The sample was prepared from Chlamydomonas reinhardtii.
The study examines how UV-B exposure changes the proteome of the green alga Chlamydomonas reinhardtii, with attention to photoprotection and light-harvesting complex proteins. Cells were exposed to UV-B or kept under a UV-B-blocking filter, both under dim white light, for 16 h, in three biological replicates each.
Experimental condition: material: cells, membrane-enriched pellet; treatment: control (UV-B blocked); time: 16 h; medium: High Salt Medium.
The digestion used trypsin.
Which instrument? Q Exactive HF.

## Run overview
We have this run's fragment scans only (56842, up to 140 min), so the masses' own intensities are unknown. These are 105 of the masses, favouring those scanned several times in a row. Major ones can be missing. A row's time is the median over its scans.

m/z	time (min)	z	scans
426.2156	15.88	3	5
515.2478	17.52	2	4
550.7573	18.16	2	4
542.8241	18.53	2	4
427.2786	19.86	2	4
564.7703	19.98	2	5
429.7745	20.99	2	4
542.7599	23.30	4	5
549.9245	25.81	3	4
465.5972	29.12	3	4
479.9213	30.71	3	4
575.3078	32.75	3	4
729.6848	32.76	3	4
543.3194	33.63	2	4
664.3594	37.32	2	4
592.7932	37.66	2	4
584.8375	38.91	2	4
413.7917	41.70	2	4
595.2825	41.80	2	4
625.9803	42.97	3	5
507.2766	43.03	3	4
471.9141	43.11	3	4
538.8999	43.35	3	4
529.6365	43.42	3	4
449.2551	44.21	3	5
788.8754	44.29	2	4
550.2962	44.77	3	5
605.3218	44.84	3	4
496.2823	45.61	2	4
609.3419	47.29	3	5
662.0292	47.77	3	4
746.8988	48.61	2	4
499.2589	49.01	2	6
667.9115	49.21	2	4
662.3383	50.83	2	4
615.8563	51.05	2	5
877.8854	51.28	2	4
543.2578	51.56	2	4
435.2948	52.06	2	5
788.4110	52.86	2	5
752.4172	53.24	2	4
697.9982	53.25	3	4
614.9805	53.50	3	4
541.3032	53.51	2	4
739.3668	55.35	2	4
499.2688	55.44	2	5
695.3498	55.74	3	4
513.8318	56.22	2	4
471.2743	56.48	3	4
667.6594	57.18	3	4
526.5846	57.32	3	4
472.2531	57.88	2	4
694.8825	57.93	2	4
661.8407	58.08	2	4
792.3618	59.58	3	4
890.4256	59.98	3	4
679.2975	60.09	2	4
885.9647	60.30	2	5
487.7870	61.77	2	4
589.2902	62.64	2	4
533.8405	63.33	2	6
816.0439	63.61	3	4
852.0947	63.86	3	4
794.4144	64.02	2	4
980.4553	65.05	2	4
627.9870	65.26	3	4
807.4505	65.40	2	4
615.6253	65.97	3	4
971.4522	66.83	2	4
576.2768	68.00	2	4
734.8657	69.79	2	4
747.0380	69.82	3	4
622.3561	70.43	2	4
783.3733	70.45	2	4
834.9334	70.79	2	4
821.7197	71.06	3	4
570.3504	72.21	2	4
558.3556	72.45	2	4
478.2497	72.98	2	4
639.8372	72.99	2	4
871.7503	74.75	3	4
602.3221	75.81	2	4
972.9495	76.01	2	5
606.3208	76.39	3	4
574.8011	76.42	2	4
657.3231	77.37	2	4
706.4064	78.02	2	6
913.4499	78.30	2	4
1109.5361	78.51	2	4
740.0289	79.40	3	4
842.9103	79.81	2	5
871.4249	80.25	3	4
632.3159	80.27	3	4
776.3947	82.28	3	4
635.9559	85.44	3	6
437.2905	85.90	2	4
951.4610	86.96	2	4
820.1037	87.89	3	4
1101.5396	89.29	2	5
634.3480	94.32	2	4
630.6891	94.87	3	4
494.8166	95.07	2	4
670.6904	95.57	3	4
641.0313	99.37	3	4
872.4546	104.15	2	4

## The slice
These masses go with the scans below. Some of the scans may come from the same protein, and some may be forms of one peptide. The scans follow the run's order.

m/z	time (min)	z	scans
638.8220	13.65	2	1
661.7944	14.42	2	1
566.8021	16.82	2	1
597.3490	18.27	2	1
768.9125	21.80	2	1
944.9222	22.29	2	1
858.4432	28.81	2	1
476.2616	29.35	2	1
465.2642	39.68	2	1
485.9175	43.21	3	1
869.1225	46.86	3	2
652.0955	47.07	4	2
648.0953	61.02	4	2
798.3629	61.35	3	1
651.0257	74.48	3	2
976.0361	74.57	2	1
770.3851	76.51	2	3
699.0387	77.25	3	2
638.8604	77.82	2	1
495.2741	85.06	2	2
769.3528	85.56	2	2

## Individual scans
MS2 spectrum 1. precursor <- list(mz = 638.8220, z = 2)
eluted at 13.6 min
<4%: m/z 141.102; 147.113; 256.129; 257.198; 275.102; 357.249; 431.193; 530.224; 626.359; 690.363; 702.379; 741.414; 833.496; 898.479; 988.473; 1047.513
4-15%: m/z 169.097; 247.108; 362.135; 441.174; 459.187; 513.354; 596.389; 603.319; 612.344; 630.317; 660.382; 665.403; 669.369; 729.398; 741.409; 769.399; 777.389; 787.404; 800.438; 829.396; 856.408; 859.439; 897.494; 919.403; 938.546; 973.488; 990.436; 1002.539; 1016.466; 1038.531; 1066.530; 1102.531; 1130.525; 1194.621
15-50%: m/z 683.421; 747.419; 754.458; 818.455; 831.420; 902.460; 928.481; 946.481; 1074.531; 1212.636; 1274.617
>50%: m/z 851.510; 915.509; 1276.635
ID: [Gln->pyro-Glu]-QYSPASM[Oxidation]RPIK
Confidence: 99%
Alternative assignments: n/a
From: Uncharacterized protein (CHLRE_07g338050v5, A8JCE9)
Labelled peaks: 147.113 is y1, 357.249 is y3, 513.354 is y4, 660.382 is y5, 747.419 is y6, 818.455 is y7, 915.509 is y8, 1002.539 is y9, 275.102 is b2, 362.135 is b3, 459.187 is b4, 530.224 is b5, 1130.525 is b10, 596.389 is y5-64, 683.421 is y6-64, 729.398 is y6-18, 754.458 is y7-64, 800.438 is y7-18, 851.510 is y8-64, 897.494 is y8-18, 898.479 is y8-17, 938.546 is y9-64, 441.174 is b4-18, 1066.530 is b10-64, 247.108 is a2, 431.193 is a4, 1102.531 is a10, 1276.635 is prec, 256.129 is int SPA

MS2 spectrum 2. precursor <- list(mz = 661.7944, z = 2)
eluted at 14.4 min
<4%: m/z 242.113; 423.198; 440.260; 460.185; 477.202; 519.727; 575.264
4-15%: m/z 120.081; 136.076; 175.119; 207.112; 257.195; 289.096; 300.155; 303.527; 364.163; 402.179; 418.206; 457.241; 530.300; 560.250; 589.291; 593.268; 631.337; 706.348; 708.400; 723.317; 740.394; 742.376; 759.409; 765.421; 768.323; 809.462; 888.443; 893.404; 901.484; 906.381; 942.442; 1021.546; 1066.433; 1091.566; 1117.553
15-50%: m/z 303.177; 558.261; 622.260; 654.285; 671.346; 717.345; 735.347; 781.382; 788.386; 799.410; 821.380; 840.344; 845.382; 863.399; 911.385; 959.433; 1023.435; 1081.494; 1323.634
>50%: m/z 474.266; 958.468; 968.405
ID: ADIC[Carbamidomethyl]QLGM[Oxidation]DQR
Confidence: 99%
Alternative assignments: n/a
From: tyrosine--tRNA ligase (CHLRE_03g145727v5, A0A2K3DVA7)
Labelled peaks: 175.119 is y1, 303.177 is y2, 418.206 is y3, 622.260 is y5, 735.347 is y6, 863.399 is y7, 1023.435 is y8, 300.155 is b3, 460.185 is b4, 558.261 is y5-64, 671.346 is y6-64, 799.410 is y7-64, 423.198 is y7-18^2, 959.433 is y8-64, 560.250 is y9-17^2, 402.179 is int IC[Carbamidomethyl]Q

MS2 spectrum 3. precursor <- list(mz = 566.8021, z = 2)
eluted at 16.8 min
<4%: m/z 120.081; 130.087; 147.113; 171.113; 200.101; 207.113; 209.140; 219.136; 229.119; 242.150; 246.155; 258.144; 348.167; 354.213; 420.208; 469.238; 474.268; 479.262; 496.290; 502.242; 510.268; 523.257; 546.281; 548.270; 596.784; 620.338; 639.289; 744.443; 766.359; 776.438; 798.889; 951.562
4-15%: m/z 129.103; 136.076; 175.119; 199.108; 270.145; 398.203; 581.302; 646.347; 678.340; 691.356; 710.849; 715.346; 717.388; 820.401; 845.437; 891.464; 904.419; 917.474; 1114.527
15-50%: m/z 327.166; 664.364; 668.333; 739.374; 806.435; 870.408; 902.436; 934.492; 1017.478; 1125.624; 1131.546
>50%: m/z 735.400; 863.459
ID: [Formyl]-AVAGAATSSTIR
Confidence: 90%
Alternative assignments: n/a
From: Uncharacterized protein (CHLRE_07g338050v5, A8JCE9)
Labelled peaks: 175.119 is y1, 664.364 is y6, 735.400 is y7, 806.435 is y8, 863.459 is y9, 934.492 is y10, 199.108 is b2, 270.145 is b3, 327.166 is b4, 398.203 is b5, 469.238 is b6, 646.347 is y6-18, 717.388 is y7-18, 917.474 is y10-17, 171.113 is a2, 242.150 is a3, 200.101 is int AGA

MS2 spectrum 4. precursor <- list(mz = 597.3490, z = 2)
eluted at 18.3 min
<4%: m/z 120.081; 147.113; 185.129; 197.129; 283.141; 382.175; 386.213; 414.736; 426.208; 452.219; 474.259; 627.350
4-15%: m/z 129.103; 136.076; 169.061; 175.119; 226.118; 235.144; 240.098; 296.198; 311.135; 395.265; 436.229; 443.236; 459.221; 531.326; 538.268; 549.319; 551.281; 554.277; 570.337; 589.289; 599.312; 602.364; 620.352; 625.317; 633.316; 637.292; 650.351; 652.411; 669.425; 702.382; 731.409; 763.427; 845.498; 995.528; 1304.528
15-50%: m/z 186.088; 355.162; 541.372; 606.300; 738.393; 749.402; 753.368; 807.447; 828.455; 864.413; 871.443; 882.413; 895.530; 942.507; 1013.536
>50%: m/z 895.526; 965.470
ID: GQLPEQPVVVK
Confidence: 99%
Alternative assignments: n/a
From: Large ribosomal subunit protein uL15/eL18 domain-containing protein (CHLRE_02g115200v5, A8I2T0)
Labelled peaks: 147.113 is y1, 541.372 is y5, 669.425 is y6, 895.526 is y8, 186.088 is b2, 129.103 is y1-18, 169.061 is b2-17
Probable second peptide in the scan: TQTDEALFNR [z=2] - 175.119 is y1, 436.229 is y3, 549.319 is y4, 620.352 is y5, 965.470 is y8

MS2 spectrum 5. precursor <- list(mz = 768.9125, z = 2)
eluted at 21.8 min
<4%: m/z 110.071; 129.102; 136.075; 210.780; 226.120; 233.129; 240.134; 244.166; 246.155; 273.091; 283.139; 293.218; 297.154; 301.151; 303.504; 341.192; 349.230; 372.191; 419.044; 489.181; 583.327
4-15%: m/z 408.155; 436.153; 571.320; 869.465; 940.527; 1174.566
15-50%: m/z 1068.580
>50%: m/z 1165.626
ID: VSNAPGAANLAPIGER
Confidence: 90%
Alternative assignments: n/a
From: SBP-type domain-containing protein (CHLRE_02g112750v5, A0A2K3E338)
Labelled peaks: 571.320 is y5, 940.527 is y9, 1068.580 is y11, 1165.626 is y12, 583.327 is y12^2, 301.151 is b3, 372.191 is b4, 283.139 is b3-18, 226.120 is int APG, 297.154 is int APGA

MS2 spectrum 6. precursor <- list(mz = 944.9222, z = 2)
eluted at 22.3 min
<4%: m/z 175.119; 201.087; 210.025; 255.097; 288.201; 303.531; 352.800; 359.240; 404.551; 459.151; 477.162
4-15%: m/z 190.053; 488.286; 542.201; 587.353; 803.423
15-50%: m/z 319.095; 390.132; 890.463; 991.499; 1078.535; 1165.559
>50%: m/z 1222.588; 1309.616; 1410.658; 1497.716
ID: FC[Carbamidomethyl]DSTLQTC[Carbamidomethyl]QLSC[Carbamidomethyl]LR
Confidence: 30%
Alternative assignments: ASSGSSTSTSGRATGTSNDR as its M+2 isotope [5%]
Labelled peaks, assuming the first: 175.119 is y1, 288.201 is y2, 1165.559 is y9

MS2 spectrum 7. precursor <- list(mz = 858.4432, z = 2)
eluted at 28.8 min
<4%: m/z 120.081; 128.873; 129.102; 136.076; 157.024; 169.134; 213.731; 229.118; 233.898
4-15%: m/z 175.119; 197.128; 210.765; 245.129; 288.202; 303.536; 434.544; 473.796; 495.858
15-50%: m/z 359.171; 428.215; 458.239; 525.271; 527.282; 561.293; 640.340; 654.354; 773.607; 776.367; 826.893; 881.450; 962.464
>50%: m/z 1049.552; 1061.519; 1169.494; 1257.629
ID: VPFNPVVADGSAAGATGGK as its M+1 isotope
Confidence: 90%
Alternative assignments: n/a
From: Uncharacterized protein (CHLRE_08g376850v5, A0A2K3DHS1)
Labelled peaks: 561.293 is y7, 962.464 is y12, 1061.519 is y13, 1257.629 is y15, 197.128 is b2, 458.239 is b4, 654.354 is b6, 129.102 is y1-18, 169.134 is a2, 359.171 is int PFN, 120.081 is Imm-F

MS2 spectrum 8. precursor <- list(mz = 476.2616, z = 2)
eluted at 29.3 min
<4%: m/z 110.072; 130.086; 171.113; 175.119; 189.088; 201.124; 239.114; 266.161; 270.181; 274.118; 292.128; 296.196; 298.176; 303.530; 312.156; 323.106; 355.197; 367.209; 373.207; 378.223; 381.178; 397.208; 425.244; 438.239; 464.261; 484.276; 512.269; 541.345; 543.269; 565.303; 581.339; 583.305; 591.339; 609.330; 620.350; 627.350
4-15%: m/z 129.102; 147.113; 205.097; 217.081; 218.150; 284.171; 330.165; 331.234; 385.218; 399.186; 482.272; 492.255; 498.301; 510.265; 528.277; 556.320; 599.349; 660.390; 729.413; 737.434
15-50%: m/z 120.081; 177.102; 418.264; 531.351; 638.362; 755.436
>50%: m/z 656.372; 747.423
ID: GFSELSLAK
Confidence: 99%
Alternative assignments: n/a
From: Uncharacterized protein (CHLRE_07g338050v5, A8JCE9)
Labelled peaks: 147.113 is y1, 218.150 is y2, 331.234 is y3, 418.264 is y4, 531.351 is y5, 660.390 is y6, 747.423 is y7, 205.097 is b2, 292.128 is b3, 129.102 is y1-18, 130.086 is y1-17, 201.124 is y2-17, 729.413 is y7-18, 274.118 is b3-18, 177.102 is a2, 189.088 is int SE-28, 217.081 is int SE, 312.156 is int SEL-18, 330.165 is int SEL, 120.081 is Imm-F

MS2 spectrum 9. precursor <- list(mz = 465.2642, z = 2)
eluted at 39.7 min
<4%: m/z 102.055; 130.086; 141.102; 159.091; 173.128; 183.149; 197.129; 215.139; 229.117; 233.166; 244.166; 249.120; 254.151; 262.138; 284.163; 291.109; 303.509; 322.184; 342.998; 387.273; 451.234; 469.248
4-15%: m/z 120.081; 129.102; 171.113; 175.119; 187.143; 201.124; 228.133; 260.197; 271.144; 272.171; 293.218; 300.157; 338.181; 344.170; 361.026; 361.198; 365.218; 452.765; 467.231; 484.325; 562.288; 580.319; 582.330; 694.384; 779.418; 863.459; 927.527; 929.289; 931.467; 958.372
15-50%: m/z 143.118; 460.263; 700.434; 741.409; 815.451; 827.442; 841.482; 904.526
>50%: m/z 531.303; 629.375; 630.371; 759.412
ID: GLEVAVWR
Confidence: 99%
Alternative assignments: n/a
From: prolycopene isomerase (CHLRE_16g651923v5, A0A2K3CSZ6)
Labelled peaks: 175.119 is y1, 361.198 is y2, 460.263 is y3, 531.303 is y4, 630.371 is y5, 759.412 is y6, 171.113 is b2, 300.157 is b3, 344.170 is y2-17, 741.409 is y6-18, 143.118 is a2, 201.124 is int EV-28, 229.117 is int EV, 102.055 is Imm-E, 159.091 is Imm-W

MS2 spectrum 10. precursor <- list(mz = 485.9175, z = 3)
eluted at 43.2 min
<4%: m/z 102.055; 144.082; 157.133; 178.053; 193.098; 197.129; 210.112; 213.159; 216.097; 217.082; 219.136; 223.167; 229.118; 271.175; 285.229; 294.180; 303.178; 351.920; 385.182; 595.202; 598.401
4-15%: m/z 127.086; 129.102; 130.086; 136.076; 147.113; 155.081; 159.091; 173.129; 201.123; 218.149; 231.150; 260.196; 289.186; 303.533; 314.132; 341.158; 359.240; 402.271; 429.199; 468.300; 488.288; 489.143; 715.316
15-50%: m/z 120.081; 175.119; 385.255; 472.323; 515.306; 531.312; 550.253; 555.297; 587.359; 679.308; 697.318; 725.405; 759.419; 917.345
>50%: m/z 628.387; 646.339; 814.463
ID: KYEEFIDELAAK
Confidence: 99%
Alternative assignments: n/a
From: prolycopene isomerase (CHLRE_16g651923v5, A0A2K3CSZ6)
Labelled peaks: 147.113 is y1, 218.149 is y2, 289.186 is y3, 402.271 is y4, 531.312 is y5, 646.339 is y6, 759.419 is y7, 550.253 is b4, 697.318 is b5, 129.102 is y1-18, 130.086 is y1-17, 201.123 is y2-17, 271.175 is y3-18, 679.308 is b5-18, 429.199 is int DELA, 102.055 is Imm-E, 120.081 is Imm-F, 136.076 is Imm-Y

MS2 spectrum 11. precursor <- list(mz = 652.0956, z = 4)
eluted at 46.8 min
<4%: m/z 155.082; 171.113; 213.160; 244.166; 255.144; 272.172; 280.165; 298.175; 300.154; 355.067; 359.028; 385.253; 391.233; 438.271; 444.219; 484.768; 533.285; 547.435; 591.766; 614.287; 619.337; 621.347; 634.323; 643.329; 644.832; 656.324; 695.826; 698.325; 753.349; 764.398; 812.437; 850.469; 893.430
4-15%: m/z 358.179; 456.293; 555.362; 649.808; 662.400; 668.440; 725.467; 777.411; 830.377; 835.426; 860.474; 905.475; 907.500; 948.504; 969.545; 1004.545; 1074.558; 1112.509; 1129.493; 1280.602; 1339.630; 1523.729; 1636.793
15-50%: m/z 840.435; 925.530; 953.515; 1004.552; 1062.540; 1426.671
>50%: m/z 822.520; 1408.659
ID: GAPAGSHDHPTTPLSPIM[Oxidation]PGIVAIPR
Confidence: 90%
Alternative assignments: n/a
From: Uncharacterized protein (CHLRE_07g338050v5, A8JCE9)
Labelled peaks: 272.172 is y2, 385.253 is y3, 456.293 is y4, 555.362 is y5, 668.440 is y6, 725.467 is y7, 822.520 is y8, 969.545 is y9, 1129.493 is b12, 1339.630 is b14, 1426.671 is b15, 1523.729 is b16, 1636.793 is b17, 255.144 is y2-17, 1074.558 is y20-17^2, 1408.659 is b15-18, 753.349 is b16-18^2, 155.082 is int PG, 171.113 is int GI, 213.160 is int IV, 280.165 is int PLS-18, 298.175 is int PLS, 300.154 is int PTT, 358.179 is int PIM[Oxidation], 438.271 is int PGIVA

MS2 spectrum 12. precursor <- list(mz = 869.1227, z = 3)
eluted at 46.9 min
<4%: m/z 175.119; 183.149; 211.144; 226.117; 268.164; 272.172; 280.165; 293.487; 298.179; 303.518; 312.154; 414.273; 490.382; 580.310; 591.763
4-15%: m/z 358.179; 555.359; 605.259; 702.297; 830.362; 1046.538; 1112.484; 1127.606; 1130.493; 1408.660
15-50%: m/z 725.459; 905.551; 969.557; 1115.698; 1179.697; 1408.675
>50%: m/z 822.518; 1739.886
Same neutral mass as scan 11, at another charge and at about the same time. The peaks in common include that scan's y2, y5, y7, y8 and y9.
ID: GAPAGSHDHPTTPLSPIM[Oxidation]PGIVAIPR
Confidence: 90%
Alternative assignments: n/a
From: Uncharacterized protein (CHLRE_07g338050v5, A8JCE9)
Labelled peaks: 175.119 is y1, 272.172 is y2, 555.359 is y5, 725.459 is y7, 822.518 is y8, 969.557 is y9, 1179.697 is y11, 226.117 is b3, 830.362 is b9, 905.551 is y9-64, 1115.698 is y11-64, 1408.660 is b15-18, 183.149 is int PL-28, 211.144 is int PL, 268.164 is int PGI, 358.179 is int PIM[Oxidation]

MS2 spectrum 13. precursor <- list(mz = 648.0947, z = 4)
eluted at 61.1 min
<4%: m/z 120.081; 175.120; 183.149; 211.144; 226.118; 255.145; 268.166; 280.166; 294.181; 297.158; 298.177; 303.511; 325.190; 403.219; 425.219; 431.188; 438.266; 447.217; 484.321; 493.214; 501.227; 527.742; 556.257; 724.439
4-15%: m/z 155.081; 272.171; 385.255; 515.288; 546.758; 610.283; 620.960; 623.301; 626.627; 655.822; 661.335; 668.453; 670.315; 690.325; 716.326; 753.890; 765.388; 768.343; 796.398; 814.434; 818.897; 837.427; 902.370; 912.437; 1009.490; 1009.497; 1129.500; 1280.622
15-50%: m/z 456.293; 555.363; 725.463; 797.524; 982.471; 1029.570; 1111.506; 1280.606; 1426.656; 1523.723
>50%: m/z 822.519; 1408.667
Relative to scan 12, the neutral mass is about 16.00 Da lighter. Shared peaks include that scan's b3, y1, y2, y5, y7 and y8.
ID: GAPAGSHDHPTTPLSPIMPGIVAIPR
Confidence: 99%
Alternative assignments: n/a
From: Uncharacterized protein (CHLRE_07g338050v5, A8JCE9)
Labelled peaks: 175.120 is y1, 272.171 is y2, 385.255 is y3, 456.293 is y4, 555.363 is y5, 668.453 is y6, 725.463 is y7, 822.519 is y8, 226.118 is b3, 297.158 is b4, 1129.500 is b12, 670.315 is b14^2, 447.217 is b14^3, 1426.656 is b15, 1523.723 is b16, 818.897 is b17^2, 255.145 is y2-17, 1111.506 is b12-18, 556.257 is b12-18^2, 1408.667 is b15-18, 155.081 is int PG, 183.149 is int PL-28, 211.144 is int PL, 268.166 is int PGI, 280.166 is int PLS-18, 298.177 is int PLS

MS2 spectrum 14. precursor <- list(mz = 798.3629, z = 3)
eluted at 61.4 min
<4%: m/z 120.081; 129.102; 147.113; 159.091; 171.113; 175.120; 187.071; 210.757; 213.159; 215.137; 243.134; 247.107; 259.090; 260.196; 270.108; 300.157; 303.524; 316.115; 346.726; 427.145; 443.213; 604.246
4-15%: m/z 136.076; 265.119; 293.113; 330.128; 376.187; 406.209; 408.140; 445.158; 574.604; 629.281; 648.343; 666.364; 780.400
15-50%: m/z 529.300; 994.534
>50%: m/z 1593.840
ID: YEDAEELAADYESGALHPGDLK
Confidence: 90%
Alternative assignments: n/a
From: tyrosine--tRNA ligase (CHLRE_03g145727v5, A0A2K3DVA7)
Labelled peaks: 147.113 is y1, 260.196 is y2, 529.300 is y5, 666.364 is y6, 994.534 is y10, 293.113 is b2, 408.140 is b3, 129.102 is y1-18, 648.343 is y6-18, 265.119 is a2, 270.108 is int PGD, 316.115 is int EDA, 330.128 is int AEE, 443.213 is int AEEL, 445.158 is int EDAE, 136.076 is Imm-Y

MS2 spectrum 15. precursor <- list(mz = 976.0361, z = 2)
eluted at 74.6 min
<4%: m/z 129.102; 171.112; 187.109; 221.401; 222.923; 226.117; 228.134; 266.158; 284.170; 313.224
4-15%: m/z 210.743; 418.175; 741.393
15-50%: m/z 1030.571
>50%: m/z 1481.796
ID: VAGLEPQQVTDLVVAFHK
Confidence: 60%
Alternative assignments: n/a
From: Uncharacterized protein (CHLRE_07g338050v5, A8JCE9), if the peptide is right
Labelled peaks: 284.170 is y2, 1481.796 is y13, 171.112 is b2, 228.134 is b3, 129.102 is y1-18, 226.117 is int PQ

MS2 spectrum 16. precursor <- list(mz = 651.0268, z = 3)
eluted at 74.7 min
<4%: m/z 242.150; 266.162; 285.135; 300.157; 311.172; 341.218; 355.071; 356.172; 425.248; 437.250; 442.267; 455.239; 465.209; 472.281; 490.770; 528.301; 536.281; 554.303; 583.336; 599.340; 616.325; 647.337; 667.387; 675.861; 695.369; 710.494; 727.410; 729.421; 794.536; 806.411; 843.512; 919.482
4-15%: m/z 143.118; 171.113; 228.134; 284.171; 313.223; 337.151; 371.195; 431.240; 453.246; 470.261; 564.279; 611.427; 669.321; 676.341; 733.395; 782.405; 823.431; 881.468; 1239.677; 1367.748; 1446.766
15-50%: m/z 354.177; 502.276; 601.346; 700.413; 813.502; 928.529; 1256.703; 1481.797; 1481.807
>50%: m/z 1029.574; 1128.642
ID: VAGLEPQQVTDLVVAFHK
Confidence: 99%
Alternative assignments: n/a
From: Uncharacterized protein (CHLRE_07g338050v5, A8JCE9)
Labelled peaks: 284.171 is y2, 431.240 is y3, 502.276 is y4, 601.346 is y5, 700.413 is y6, 813.502 is y7, 928.529 is y8, 1029.574 is y9, 1128.642 is y10, 1256.703 is y11, 1481.807 is y13, 171.113 is b2, 228.134 is b3, 341.218 is b4, 470.261 is b5, 695.369 is b7, 823.431 is b8, 266.162 is y2-18, 1239.677 is y11-17, 806.411 is b8-17, 143.118 is a2, 313.223 is a4, 442.267 is a5, 242.150 is int AGL, 285.135 is int FH, 300.157 is int GLE, 354.177 is int PQQ, 356.172 is int AFH, 371.195 is int AGLE, 453.246 is int PQQV, 455.239 is int VAFH, 669.321 is int PQQVTD

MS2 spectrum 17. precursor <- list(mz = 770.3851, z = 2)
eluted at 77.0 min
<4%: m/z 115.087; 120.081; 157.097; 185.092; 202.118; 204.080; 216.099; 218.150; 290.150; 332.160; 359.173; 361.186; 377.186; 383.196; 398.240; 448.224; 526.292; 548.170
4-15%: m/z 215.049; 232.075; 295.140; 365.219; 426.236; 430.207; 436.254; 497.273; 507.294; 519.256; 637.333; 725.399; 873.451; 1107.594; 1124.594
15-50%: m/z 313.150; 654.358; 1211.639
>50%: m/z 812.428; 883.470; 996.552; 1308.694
ID: AC[Carbamidomethyl]PSQLASAFAAFAK
Confidence: 99%
Alternative assignments: n/a
From: Uncharacterized protein (CHLRE_07g338050v5, A8JCE9)
Labelled peaks: 218.150 is y2, 365.219 is y3, 436.254 is y4, 507.294 is y5, 654.358 is y6, 725.399 is y7, 812.428 is y8, 883.470 is y9, 996.552 is y10, 1124.594 is y11, 1211.639 is y12, 1308.694 is y13, 232.075 is b2, 637.333 is y6-17, 1107.594 is y11-17, 204.080 is a2, 157.097 is int PS-28, 185.092 is int PS, 216.099 is int SQ, 290.150 is int AFA, 295.140 is int PSQ-18, 313.150 is int PSQ, 361.186 is int AFAA, 426.236 is int PSQL, 497.273 is int PSQLA, 120.081 is Imm-F

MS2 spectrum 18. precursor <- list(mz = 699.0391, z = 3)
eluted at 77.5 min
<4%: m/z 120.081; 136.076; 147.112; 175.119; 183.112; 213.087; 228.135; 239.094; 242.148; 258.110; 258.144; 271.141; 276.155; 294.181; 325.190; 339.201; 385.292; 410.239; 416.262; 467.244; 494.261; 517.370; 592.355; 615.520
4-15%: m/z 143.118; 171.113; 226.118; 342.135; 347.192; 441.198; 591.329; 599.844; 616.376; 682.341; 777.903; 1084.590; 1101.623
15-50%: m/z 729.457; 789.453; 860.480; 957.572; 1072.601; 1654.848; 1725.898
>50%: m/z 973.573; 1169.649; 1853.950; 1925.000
ID: AVAGAATSSTIRDLVTSFAEK
Confidence: 90%
Alternative assignments: n/a
From: Uncharacterized protein (CHLRE_07g338050v5, A8JCE9)
Labelled peaks: 147.112 is y1, 276.155 is y2, 347.192 is y3, 494.261 is y4, 682.341 is y6, 1654.848 is y15, 1725.898 is y16, 1853.950 is y18, 1925.000 is y19, 171.113 is b2, 242.148 is b3, 258.144 is y2-18, 143.118 is a2, 228.135 is int VAG, 271.141 is int AGAA, 120.081 is Imm-F
Probable second peptide in the scan: SIPQLAPLGEVFK [z=2] - 294.181 is y2, 789.453 is y7, 860.480 is y8, 973.573 is y9, 1101.623 is y10

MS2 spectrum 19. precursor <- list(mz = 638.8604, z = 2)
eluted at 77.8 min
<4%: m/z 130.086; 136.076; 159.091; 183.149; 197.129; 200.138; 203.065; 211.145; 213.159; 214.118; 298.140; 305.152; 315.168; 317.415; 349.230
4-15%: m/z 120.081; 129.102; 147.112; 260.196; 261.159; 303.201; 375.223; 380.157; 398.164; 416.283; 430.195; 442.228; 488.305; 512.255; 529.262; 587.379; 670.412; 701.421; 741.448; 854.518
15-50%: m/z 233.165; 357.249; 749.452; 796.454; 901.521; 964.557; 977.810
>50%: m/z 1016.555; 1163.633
ID: IFDSLNVLDLK
Confidence: 99%
Alternative assignments: n/a
From: prolycopene isomerase (CHLRE_16g651923v5, A0A2K3CSZ6)
Labelled peaks: 147.112 is y1, 260.196 is y2, 375.223 is y3, 488.305 is y4, 587.379 is y5, 701.421 is y6, 901.521 is y8, 1016.555 is y9, 1163.633 is y10, 261.159 is b2, 129.102 is y1-18, 130.086 is y1-17, 233.165 is a2, 203.065 is int DS, 213.159 is int VL, 214.118 is int NV, 315.168 is int SLN, 430.195 is int DSLN, 442.228 is int NVLD, 120.081 is Imm-F
Probable second peptide in the scan: GVKPVLSDPAVLAALEPLK [z=3] - 357.249 is y3, 670.412 is y6, 741.448 is y7, 796.454 is b8

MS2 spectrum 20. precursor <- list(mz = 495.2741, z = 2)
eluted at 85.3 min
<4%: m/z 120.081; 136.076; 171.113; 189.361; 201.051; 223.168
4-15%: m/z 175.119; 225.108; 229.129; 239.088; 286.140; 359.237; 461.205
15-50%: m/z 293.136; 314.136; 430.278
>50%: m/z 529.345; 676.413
ID: [Formyl]-GDLFVALAR
Confidence: 90%
Alternative assignments: n/a
From: Uncharacterized protein (CHLRE_07g338050v5, A8JCE9)
Labelled peaks: 175.119 is y1, 359.237 is y3, 430.278 is y4, 529.345 is y5, 676.413 is y6, 201.051 is b2, 314.136 is b3, 461.205 is b4, 229.129 is y2-17, 286.140 is a3, 171.113 is int VA, 120.081 is Imm-F

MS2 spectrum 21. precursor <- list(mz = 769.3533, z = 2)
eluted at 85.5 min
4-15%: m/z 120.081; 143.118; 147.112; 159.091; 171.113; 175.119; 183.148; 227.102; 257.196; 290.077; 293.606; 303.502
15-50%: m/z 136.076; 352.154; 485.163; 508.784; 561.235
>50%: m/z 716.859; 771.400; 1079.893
ID: not identified

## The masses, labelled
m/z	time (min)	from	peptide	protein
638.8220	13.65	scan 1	[Gln->pyro-Glu]-QYSPASM[Oxidation]RPIK	Uncharacterized protein (A8JCE9)
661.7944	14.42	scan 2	ADIC[Carbamidomethyl]QLGM[Oxidation]DQR	tyrosine--tRNA ligase (A0A2K3DVA7)
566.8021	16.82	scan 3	[Formyl]-AVAGAATSSTIR	Uncharacterized protein (A8JCE9)
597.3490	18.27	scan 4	GQLPEQPVVVK	Large ribosomal subunit protein uL15/eL18 domain-containing protein (A8I2T0)
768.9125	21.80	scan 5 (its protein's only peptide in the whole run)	VSNAPGAANLAPIGER	SBP-type domain-containing protein (A0A2K3E338) (rests on one peptide)
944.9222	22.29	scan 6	FC[Carbamidomethyl]DSTLQTC[Carbamidomethyl]QLSC[Carbamidomethyl]LR (only a guess)	-
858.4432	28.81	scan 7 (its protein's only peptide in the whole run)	VPFNPVVADGSAAGATGGK as its M+1 isotope	Uncharacterized protein (A0A2K3DHS1) (rests on one peptide)
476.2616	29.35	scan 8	GFSELSLAK	Uncharacterized protein (A8JCE9)
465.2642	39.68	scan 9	GLEVAVWR	prolycopene isomerase (A0A2K3CSZ6)
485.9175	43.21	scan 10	KYEEFIDELAAK	prolycopene isomerase (A0A2K3CSZ6)
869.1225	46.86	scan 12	GAPAGSHDHPTTPLSPIM[Oxidation]PGIVAIPR	Uncharacterized protein (A8JCE9)
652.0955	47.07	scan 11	GAPAGSHDHPTTPLSPIM[Oxidation]PGIVAIPR	Uncharacterized protein (A8JCE9)
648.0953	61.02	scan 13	GAPAGSHDHPTTPLSPIMPGIVAIPR	Uncharacterized protein (A8JCE9)
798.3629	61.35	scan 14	YEDAEELAADYESGALHPGDLK	tyrosine--tRNA ligase (A0A2K3DVA7)
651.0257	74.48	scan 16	VAGLEPQQVTDLVVAFHK	Uncharacterized protein (A8JCE9)
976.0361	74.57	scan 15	VAGLEPQQVTDLVVAFHK (uncertain)	Uncharacterized protein (A8JCE9), if the peptide is right
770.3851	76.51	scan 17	AC[Carbamidomethyl]PSQLASAFAAFAK	Uncharacterized protein (A8JCE9)
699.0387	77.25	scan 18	AVAGAATSSTIRDLVTSFAEK	Uncharacterized protein (A8JCE9)
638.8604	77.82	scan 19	IFDSLNVLDLK	prolycopene isomerase (A0A2K3CSZ6)
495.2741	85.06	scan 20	[Formyl]-GDLFVALAR	Uncharacterized protein (A8JCE9)
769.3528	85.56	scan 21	unassigned	-

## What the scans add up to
- Scans 1, 3, 8, 11, 12, 13, 16, 17, 18 and 20: 8 peptides of Uncharacterized protein (CHLRE_07g338050v5, A8JCE9). These scans cover residues 33-58, 71-91, 135-152, 217-231, 237-254 and 356-366 of its 366 residues. Scan 15 may belong here too.
- Scans 2 and 14: 2 peptides of tyrosine--tRNA ligase (CHLRE_03g145727v5, A0A2K3DVA7). These scans cover residues 216-226 and 329-350 of its 388 residues.
- Scans 9, 10 and 19: 3 peptides of prolycopene isomerase (CHLRE_16g651923v5, A0A2K3CSZ6). These scans cover residues 188-207 and 225-235 of its 614 residues.